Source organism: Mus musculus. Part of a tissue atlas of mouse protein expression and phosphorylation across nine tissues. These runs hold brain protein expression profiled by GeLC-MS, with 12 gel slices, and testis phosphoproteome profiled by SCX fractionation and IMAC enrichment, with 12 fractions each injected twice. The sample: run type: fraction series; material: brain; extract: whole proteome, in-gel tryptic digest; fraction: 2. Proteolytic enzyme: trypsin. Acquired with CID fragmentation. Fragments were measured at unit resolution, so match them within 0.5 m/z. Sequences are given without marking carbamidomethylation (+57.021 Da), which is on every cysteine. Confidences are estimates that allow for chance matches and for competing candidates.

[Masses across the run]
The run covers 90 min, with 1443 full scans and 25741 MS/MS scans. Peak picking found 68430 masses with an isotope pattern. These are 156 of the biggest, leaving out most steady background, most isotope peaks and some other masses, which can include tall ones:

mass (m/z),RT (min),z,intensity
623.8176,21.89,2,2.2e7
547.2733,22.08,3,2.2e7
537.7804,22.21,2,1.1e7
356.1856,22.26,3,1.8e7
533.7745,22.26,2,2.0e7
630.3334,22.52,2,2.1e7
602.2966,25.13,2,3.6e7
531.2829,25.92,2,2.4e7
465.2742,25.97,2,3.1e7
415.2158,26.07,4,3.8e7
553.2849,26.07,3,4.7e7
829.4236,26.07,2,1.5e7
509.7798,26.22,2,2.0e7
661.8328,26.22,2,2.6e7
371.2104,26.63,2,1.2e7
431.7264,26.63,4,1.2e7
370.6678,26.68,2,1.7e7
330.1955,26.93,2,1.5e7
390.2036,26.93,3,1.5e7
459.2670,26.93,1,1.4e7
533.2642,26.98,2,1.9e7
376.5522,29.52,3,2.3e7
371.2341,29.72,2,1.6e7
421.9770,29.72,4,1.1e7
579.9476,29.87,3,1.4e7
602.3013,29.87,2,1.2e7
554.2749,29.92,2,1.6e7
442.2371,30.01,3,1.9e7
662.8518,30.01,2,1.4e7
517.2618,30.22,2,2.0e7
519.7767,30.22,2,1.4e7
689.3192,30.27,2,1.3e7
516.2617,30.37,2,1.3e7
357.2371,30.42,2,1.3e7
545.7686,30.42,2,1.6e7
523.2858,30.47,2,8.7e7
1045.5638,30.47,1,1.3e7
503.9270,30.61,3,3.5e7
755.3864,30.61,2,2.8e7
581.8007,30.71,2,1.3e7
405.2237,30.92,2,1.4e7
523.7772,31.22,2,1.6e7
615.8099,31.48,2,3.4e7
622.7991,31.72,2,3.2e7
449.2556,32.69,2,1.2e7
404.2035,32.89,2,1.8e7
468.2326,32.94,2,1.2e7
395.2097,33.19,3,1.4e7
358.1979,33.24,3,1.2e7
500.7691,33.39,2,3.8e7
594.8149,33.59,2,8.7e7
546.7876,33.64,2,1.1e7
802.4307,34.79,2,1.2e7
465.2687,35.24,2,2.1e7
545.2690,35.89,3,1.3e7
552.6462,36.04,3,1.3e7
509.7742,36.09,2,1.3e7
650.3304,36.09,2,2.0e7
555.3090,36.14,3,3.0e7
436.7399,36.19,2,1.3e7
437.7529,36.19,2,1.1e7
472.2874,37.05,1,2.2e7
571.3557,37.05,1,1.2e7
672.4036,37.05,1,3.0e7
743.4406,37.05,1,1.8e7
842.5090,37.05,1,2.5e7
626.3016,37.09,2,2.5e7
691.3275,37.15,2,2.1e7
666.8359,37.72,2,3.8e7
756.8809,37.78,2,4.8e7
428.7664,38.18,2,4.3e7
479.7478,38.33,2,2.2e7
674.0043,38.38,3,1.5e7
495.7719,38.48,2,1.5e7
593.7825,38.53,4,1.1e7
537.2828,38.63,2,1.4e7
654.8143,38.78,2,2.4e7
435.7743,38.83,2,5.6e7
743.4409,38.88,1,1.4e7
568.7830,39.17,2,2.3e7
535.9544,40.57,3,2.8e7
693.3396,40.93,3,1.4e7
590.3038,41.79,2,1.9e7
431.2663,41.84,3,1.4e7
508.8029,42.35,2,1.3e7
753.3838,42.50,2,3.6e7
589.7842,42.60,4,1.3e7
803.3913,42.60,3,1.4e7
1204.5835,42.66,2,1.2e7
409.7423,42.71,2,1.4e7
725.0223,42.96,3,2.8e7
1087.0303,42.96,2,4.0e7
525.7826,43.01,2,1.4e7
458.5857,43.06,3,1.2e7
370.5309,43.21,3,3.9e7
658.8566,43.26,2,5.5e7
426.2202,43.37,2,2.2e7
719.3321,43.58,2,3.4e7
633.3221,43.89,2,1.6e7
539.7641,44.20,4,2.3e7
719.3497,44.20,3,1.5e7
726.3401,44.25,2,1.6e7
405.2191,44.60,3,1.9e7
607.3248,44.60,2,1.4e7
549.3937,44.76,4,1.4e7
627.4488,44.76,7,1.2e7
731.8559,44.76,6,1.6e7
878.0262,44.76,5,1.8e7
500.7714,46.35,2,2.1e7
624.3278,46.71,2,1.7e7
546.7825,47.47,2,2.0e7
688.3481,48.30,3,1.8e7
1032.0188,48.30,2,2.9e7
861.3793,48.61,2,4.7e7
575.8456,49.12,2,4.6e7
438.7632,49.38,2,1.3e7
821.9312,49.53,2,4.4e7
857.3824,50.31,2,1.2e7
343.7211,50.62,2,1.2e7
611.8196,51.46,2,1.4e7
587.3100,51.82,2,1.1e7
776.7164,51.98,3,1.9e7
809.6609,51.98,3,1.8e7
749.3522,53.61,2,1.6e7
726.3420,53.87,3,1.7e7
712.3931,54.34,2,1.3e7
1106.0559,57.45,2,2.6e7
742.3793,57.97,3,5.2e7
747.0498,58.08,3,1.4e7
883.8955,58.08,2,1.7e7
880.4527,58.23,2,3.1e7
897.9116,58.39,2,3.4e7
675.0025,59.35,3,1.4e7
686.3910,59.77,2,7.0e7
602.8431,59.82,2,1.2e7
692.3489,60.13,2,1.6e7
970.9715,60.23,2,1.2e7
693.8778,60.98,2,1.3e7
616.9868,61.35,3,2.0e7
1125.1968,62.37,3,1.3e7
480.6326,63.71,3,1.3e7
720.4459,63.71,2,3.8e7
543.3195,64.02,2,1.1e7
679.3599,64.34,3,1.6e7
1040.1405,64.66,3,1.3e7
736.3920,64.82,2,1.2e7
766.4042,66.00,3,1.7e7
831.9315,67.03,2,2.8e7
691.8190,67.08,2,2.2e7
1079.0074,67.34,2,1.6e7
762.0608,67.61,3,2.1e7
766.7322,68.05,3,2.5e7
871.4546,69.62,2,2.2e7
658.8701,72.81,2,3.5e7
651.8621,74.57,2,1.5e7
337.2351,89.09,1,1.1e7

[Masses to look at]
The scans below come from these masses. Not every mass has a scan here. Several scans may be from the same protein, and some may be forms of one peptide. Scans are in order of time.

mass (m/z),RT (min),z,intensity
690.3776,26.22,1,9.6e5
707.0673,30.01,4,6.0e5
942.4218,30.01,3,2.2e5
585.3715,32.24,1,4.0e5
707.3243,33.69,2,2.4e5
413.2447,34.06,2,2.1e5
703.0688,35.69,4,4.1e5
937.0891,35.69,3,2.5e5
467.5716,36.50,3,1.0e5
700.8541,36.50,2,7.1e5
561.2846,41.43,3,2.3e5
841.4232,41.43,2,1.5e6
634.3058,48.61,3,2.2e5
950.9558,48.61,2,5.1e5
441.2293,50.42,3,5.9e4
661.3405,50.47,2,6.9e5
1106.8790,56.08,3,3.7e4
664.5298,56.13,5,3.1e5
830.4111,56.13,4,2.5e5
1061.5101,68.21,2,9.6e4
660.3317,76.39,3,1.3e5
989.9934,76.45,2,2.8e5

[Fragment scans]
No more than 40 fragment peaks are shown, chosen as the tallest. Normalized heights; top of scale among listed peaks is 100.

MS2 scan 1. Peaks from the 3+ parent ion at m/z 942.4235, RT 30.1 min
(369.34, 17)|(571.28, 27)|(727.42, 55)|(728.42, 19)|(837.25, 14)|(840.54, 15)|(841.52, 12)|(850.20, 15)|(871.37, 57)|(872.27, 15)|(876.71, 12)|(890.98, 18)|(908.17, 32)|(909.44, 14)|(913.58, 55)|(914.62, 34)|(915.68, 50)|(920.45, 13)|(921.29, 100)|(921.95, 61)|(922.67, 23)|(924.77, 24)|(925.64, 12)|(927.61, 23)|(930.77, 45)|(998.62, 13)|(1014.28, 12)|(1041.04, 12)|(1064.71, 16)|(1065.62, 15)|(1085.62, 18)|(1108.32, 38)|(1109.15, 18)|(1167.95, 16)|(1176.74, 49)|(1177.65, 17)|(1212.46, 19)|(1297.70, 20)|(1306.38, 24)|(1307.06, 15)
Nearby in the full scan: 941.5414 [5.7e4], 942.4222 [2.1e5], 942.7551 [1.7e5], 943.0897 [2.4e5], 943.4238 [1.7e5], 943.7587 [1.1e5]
Interpretation: TITSAHSTSTSTSM(ox)ESDSASLGVSDHGR (secure)
Protein: Brefeldin A-inhibited guanine nucleotide-exchange protein 3 (Arfgef3, Q3UGY8)
Peaks accounted for: 369.34 y3, 571.28 y5, 727.42 y7, 840.54 y8, 927.61 y9, 998.62 y10, 1085.62 y11, 876.71 y17++, 1014.28 y20++, 1064.71 y21++, 1108.32 y22++, 1176.74 y23++, 1212.46 y24++, 1306.38 y26++, 1041.04 b21-H2O++, 728.42 y7 13C

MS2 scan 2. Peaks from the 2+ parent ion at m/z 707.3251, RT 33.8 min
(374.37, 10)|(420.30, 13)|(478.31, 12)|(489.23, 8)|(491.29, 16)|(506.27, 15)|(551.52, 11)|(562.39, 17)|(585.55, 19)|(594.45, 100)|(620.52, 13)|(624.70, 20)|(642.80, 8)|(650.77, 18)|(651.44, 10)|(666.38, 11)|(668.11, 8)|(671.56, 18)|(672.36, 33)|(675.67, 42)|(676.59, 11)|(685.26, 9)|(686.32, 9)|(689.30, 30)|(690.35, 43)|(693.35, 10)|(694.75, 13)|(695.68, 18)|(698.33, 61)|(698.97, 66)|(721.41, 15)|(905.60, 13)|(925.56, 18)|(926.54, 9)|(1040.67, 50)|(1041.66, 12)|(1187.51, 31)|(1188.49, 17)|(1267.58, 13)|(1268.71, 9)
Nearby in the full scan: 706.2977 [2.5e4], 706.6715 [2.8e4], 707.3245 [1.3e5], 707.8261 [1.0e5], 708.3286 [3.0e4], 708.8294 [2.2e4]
Interpretation: LIM(ox)DGM(ox)TEACIK (secure)
Protein: Brefeldin A-inhibited guanine nucleotide-exchange protein 3 (Arfgef3, Q3UGY8)
Peaks accounted for: 420.30 y3, 491.29 y4, 721.41 y6, 925.56 y8, 1040.67 y9, 1187.51 y10, 594.45 y10++, 650.77 y11++, 374.37 b3, 489.23 b4, 693.35 b6, 1267.58 b11, 698.33 p-H2O++, 926.54 y8 13C, 1041.66 y9 13C, 1188.49 y10 13C, 1268.71 b11 13C

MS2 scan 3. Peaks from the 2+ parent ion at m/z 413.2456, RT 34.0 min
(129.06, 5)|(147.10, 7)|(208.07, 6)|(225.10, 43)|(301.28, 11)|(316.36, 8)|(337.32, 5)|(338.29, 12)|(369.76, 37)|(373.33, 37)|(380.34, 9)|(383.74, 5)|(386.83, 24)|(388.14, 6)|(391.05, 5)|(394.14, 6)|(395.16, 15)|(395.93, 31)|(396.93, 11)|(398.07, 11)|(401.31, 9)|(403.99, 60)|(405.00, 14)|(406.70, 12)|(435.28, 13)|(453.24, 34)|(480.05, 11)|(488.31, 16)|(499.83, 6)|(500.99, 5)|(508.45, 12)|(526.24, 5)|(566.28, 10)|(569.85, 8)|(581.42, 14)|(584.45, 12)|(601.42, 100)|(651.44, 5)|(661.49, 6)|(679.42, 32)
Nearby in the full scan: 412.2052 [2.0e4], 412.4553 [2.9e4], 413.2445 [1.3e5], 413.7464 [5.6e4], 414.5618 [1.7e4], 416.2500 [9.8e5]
Interpretation: SHLDLLK (secure)
Protein: Brefeldin A-inhibited guanine nucleotide-exchange protein 3 (Arfgef3, Q3UGY8) (or a close relative)
Peaks accounted for: 147.10 y1, 373.33 y3, 488.31 y4, 601.42 y5, 301.28 y5++, 369.76 y6++, 225.10 b2, 338.29 b3, 453.24 b4, 566.28 b5, 679.42 b6, 129.06 y1-H2O, 584.45 y5-NH3, 208.07 b2-NH3, 435.28 b4-H2O, 661.49 b6-H2O, 651.44 a6, 403.99 p-H2O++

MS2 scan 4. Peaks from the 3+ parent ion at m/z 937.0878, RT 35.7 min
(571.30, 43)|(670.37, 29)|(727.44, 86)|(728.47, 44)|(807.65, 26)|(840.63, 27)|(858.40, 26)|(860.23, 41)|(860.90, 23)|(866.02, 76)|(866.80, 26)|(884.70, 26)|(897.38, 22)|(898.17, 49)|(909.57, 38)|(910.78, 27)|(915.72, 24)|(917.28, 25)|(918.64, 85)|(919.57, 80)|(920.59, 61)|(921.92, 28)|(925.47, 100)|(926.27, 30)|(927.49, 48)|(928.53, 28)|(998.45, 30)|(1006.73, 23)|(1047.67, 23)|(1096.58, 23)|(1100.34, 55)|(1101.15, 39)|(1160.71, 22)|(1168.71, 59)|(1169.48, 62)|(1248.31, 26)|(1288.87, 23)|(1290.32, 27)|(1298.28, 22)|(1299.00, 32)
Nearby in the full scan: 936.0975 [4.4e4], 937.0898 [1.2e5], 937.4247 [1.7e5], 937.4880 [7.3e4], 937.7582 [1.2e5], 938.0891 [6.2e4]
Relative to scan 1, this peptide measures about 16.01 Da lighter. Shared peaks include scan 1's y5, y7, y9 and y10. Shifted by that mass, divided by the ion's charge: scan 1's y22++ to 1100.34, y23++ to 1168.71, y26++ to 1298.28.
Interpretation: TITSAHSTSTSTSMESDSASLGVSDHGR (probable)
Protein: Brefeldin A-inhibited guanine nucleotide-exchange protein 3 (Arfgef3, Q3UGY8)
Peaks accounted for: 571.30 y5, 670.37 y6, 727.44 y7, 927.49 y9, 998.45 y10, 1100.34 y22++, 1168.71 y23++, 1298.28 y26++, 866.02 y26+++, 1047.67 y21-H2O++, 897.38 b18-H2O++, 728.47 y7 13C, 928.53 y9 13C

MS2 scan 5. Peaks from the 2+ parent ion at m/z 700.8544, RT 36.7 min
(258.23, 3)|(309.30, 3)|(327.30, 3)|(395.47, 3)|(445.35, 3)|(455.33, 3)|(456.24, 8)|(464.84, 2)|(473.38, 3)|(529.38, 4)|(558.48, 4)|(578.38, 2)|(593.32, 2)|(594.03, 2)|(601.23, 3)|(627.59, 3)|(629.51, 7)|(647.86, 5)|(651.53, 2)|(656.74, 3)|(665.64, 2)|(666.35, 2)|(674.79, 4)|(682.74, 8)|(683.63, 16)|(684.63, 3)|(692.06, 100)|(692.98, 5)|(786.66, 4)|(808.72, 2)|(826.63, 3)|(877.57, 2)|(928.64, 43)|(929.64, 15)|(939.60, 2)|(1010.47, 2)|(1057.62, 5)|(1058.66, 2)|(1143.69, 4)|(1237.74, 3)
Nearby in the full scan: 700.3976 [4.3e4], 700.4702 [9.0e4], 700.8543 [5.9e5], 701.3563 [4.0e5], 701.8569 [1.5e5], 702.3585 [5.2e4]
Interpretation: QSQEPSDALAQVK (secure)
Protein: Brefeldin A-inhibited guanine nucleotide-exchange protein 3 (Arfgef3, Q3UGY8)
Peaks accounted for: 558.48 y5, 629.51 y6, 928.64 y9, 464.84 y9++, 1057.62 y10, 529.38 y10++, 593.32 y11++, 473.38 b4, 327.30 b3-NH3, 455.33 b4-H2O, 456.24 b4-NH3, 939.60 b9-NH3, 1010.47 b10-NH3, 1237.74 b12-NH3, 692.06 p-H2O++, 929.64 y9 13C, 1058.66 y10 13C

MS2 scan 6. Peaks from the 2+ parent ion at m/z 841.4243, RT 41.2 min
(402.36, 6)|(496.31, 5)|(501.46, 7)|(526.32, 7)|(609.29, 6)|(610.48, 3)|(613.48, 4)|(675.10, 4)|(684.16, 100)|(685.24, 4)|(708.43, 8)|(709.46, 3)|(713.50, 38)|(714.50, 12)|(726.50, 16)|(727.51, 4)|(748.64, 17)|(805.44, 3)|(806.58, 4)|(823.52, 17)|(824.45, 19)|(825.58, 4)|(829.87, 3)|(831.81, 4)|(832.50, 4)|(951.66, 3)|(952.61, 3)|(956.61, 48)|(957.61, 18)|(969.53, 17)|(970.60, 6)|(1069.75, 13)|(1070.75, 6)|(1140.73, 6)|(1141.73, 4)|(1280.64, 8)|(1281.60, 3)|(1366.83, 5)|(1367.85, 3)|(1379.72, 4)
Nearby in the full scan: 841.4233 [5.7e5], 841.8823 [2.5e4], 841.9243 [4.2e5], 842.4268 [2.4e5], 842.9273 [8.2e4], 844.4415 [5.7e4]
Interpretation: VSEPEAIDQPDVVQR (secure)
Protein: Brefeldin A-inhibited guanine nucleotide-exchange protein 3 (Arfgef3, Q3UGY8)
Peaks accounted for: 402.36 y3, 501.46 y4, 713.50 y6, 956.61 y8, 1069.75 y9, 1140.73 y10, 1366.83 y12, 684.16 y12++, 748.64 y13++, 613.48 b6, 726.50 b7, 969.53 b9, 1280.64 b12, 1379.72 b13, 708.43 b7-H2O, 951.66 b9-H2O, 823.52 b8-H2O or y7-H2O, 824.45 y7-NH3 or b8-NH3, 832.50 p-H2O++, 714.50 y6 13C, 727.51 b7 13C, 957.61 y8 13C, 970.60 b9 13C, 1070.75 y9 13C, 1141.73 y10 13C, 1281.60 b12 13C, 1367.85 y12 13C

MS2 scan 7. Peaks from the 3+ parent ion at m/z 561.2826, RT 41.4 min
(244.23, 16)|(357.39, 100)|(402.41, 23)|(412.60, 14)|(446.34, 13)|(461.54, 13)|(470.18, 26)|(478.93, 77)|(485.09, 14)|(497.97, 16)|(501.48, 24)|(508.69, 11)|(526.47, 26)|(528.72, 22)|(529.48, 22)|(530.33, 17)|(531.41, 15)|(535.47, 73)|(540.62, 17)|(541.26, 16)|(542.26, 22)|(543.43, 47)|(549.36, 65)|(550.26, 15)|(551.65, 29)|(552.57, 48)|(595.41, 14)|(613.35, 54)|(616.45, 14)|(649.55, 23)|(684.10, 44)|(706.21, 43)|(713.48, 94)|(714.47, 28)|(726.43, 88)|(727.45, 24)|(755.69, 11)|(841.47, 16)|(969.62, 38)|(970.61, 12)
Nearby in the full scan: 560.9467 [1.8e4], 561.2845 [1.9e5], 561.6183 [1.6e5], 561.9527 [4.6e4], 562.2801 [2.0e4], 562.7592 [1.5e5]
Same neutral mass as scan 6, at another charge and at about the same time. The peaks in common include that scan's b6, b7, b9, y3, y4, y6 and y12++.
Interpretation: VSEPEAIDQPDVVQR (secure)
Protein: Brefeldin A-inhibited guanine nucleotide-exchange protein 3 (Arfgef3, Q3UGY8)
Peaks accounted for: 402.41 y3, 501.48 y4, 616.45 y5, 713.48 y6, 357.39 y6++, 478.93 y8++, 535.47 y9++, 684.10 y12++, 542.26 b5, 613.35 b6, 726.43 b7, 969.62 b9, 526.47 y9-H2O++, 595.41 b6-H2O, 841.47 b8 or y7, 714.47 y6 13C, 727.45 b7 13C, 970.61 b9 13C

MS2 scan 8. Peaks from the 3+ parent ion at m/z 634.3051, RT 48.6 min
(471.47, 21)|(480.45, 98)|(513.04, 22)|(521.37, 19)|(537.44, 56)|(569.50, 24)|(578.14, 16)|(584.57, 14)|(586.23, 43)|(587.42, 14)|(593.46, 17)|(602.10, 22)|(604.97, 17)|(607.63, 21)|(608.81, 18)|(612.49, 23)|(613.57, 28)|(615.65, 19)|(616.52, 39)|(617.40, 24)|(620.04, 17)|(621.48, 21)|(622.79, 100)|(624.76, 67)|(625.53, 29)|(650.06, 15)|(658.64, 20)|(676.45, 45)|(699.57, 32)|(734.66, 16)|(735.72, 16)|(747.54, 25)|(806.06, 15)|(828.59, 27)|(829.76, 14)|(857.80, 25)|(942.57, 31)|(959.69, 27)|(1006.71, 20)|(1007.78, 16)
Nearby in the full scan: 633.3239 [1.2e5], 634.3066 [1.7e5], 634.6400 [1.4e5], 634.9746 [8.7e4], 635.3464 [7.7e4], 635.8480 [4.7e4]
Interpretation: QENTIIENPDAPQEFR (probable)
Protein: Brefeldin A-inhibited guanine nucleotide-exchange protein 3 (Arfgef3, Q3UGY8)
Peaks accounted for: 676.45 y5, 747.54 y6, 959.69 y8, 480.45 y8++, 537.44 y9++, 602.10 y10++, 658.64 y11++, 699.57 b6, 828.59 b7, 942.57 b8, 578.14 b10++, 613.57 b11++, 829.76 b7 13C

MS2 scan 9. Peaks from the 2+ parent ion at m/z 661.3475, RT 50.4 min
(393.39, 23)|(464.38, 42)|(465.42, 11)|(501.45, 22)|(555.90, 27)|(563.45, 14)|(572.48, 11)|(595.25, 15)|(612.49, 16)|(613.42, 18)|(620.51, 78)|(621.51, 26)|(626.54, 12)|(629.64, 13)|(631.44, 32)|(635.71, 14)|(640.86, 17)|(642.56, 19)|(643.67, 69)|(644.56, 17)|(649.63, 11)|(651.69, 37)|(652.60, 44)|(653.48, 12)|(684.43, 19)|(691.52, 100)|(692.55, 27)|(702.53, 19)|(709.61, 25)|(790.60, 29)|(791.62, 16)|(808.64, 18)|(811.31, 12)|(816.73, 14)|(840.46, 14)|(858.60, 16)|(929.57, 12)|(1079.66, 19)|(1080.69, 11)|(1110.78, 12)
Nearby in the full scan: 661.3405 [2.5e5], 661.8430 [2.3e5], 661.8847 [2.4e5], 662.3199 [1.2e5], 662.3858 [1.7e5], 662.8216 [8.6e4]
Interpretation: LDDSTVAGVAFAR (probable)
Protein: Brefeldin A-inhibited guanine nucleotide-exchange protein 3 (Arfgef3, Q3UGY8)
Peaks accounted for: 393.39 y3, 464.38 y4, 563.45 y5, 620.51 y6, 691.52 y7, 790.60 y8, 631.44 b6, 702.53 b7, 858.60 b9, 929.57 b10, 613.42 b6-H2O, 684.43 b7-H2O, 840.46 b9-H2O, 652.60 p-H2O++, 465.42 y4 13C, 621.51 y6 13C, 692.55 y7 13C, 791.62 y8 13C

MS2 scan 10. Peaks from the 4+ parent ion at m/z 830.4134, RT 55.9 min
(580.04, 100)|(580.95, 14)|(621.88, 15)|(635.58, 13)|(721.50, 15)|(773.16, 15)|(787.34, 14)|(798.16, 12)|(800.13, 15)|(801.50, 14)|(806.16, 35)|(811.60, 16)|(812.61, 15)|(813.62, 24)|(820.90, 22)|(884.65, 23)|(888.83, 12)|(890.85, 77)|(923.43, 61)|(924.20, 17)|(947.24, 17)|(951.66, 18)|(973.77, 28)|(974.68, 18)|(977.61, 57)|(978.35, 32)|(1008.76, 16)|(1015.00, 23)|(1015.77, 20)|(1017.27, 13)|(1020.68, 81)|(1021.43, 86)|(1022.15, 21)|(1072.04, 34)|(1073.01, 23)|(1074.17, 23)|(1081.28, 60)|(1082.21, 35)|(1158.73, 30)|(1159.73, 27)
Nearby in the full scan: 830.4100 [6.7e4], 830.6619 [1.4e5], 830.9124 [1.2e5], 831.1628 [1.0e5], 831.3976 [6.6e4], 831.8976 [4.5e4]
Interpretation: VCEYVGTLEHTHFSDGISQPPLTIHQPQK (probable)
Protein: Brefeldin A-inhibited guanine nucleotide-exchange protein 3 (Arfgef3, Q3UGY8)
Peaks accounted for: 1158.73 y10, 580.04 y10++, 947.24 y17++, 923.43 y25+++, 977.61 y26+++, 1020.68 y27+++, 787.34 b13++, 973.77 b17++, 1017.27 b18++, 1081.28 b19++, 1072.04 b19-H2O++, 1159.73 y10 13C

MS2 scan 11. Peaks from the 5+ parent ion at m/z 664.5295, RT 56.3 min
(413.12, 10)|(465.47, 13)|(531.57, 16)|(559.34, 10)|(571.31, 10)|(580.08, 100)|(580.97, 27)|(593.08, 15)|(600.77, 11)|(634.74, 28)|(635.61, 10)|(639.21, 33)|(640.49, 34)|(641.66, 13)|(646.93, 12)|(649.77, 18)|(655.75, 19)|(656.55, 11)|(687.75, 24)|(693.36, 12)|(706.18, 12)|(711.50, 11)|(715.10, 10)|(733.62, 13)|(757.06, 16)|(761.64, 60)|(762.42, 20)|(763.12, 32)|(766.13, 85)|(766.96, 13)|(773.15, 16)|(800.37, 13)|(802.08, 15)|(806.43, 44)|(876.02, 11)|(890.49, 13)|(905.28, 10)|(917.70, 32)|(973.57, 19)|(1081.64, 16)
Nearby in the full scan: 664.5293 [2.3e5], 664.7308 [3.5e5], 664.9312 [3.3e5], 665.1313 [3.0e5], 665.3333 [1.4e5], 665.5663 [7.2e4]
Interpretation: VCEYVGTLEHTHFSDGISQPPLTIHQPQK (probable)
Protein: Brefeldin A-inhibited guanine nucleotide-exchange protein 3 (Arfgef3, Q3UGY8)
Peaks accounted for: 531.57 y9++, 580.08 y10++, 757.06 y20+++, 973.57 b17++

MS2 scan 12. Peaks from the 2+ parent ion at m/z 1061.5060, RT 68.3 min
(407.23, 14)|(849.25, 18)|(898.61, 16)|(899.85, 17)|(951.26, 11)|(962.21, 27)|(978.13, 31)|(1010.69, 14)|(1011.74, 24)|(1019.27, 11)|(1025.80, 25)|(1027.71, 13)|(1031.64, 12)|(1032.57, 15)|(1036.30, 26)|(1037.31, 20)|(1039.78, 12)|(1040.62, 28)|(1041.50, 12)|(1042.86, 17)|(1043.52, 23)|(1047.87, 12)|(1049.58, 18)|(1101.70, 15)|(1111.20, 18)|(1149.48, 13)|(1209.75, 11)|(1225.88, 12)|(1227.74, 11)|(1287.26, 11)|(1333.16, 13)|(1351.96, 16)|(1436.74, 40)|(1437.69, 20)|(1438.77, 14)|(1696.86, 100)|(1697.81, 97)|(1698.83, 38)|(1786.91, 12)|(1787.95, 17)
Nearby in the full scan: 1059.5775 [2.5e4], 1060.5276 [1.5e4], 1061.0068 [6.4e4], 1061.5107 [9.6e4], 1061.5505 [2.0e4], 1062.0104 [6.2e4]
Interpretation: SHTVPYPDITNFLSVDCR as its M+1 isotope (favoured); alternatively SHTVPYPDITN(deam)FLSVDCR (outside chance)
A deamidated peptide is hard to tell from a heavier isotope of the unmodified one.
Protein: Brefeldin A-inhibited guanine nucleotide-exchange protein 3 (Arfgef3, Q3UGY8)
Peaks accounted for, assuming the first: 1436.74 y12, 1696.86 y14, 849.25 y14++, 898.61 y15++, 1225.88 b11, 1786.91 b16, 407.23 b4-H2O, 1010.69 b9 or y8, 1437.69 y12 13C, 1697.81 y14 13C

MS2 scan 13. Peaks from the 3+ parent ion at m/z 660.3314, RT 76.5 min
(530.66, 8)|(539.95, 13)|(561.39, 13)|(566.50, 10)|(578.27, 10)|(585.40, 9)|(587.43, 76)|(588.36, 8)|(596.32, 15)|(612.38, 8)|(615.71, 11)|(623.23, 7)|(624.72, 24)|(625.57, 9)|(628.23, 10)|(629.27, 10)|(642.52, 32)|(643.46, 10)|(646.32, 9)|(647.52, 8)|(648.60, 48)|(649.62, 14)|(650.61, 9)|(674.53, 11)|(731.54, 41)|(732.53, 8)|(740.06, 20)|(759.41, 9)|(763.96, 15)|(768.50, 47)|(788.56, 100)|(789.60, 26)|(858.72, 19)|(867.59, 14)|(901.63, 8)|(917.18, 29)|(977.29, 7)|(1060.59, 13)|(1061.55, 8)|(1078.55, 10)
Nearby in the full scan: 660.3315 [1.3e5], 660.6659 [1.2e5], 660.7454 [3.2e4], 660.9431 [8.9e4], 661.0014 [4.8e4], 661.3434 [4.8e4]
Interpretation: ESCTWALETLGGLDTVVK (probable)
Protein: Brefeldin A-inhibited guanine nucleotide-exchange protein 3 (Arfgef3, Q3UGY8)
Peaks accounted for: 561.39 y5, 674.53 y6, 731.54 y7, 788.56 y8, 901.63 y9, 566.50 y11++, 623.23 y12++, 1078.55 b9, 539.95 b9++, 596.32 b10++, 867.59 b16++, 646.32 b5-H2O, 587.43 b10-H2O++, 858.72 b16-H2O++, 732.53 y7 13C, 789.60 y8 13C

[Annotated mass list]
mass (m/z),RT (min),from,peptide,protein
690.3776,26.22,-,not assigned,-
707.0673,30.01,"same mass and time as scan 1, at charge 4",TITSAHSTSTSTSM(ox)ESDSASLGVSDHGR,Arfgef3
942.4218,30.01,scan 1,TITSAHSTSTSTSM(ox)ESDSASLGVSDHGR,Arfgef3
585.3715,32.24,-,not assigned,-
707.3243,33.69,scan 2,LIM(ox)DGM(ox)TEACIK,Arfgef3
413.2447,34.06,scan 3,SHLDLLK,Arfgef3 (or a close relative)
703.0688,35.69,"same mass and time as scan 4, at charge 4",TITSAHSTSTSTSMESDSASLGVSDHGR,Arfgef3
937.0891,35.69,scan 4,TITSAHSTSTSTSMESDSASLGVSDHGR,Arfgef3
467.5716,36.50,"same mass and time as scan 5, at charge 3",QSQEPSDALAQVK,Arfgef3
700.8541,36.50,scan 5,QSQEPSDALAQVK,Arfgef3
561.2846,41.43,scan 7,VSEPEAIDQPDVVQR,Arfgef3
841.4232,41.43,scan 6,VSEPEAIDQPDVVQR,Arfgef3
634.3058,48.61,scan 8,QENTIIENPDAPQEFR,Arfgef3
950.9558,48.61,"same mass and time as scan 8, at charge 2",QENTIIENPDAPQEFR,Arfgef3
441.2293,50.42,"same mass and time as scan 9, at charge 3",LDDSTVAGVAFAR,Arfgef3
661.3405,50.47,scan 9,LDDSTVAGVAFAR,Arfgef3
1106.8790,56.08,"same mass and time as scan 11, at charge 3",VCEYVGTLEHTHFSDGISQPPLTIHQPQK,Arfgef3
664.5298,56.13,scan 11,VCEYVGTLEHTHFSDGISQPPLTIHQPQK,Arfgef3
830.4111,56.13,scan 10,VCEYVGTLEHTHFSDGISQPPLTIHQPQK,Arfgef3
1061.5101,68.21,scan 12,SHTVPYPDITNFLSVDCR as its M+1 isotope (uncertain),Arfgef3
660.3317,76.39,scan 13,ESCTWALETLGGLDTVVK,Arfgef3
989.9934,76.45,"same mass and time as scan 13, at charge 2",ESCTWALETLGGLDTVVK,Arfgef3

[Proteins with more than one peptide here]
- Scans 1, 2, 3, 4, 5, 6, 7, 8, 9, 10, 11, 12 and 13: 10 peptides of Brefeldin A-inhibited guanine nucleotide-exchange protein 3 (Arfgef3, Q3UGY8). These scans cover residues 22-39, 178-193, 276-303, 399-417, 547-579, 846-858, 951-963 and 1013-1041 of its 2170 residues. 1 of the peptides could also come from a close relative.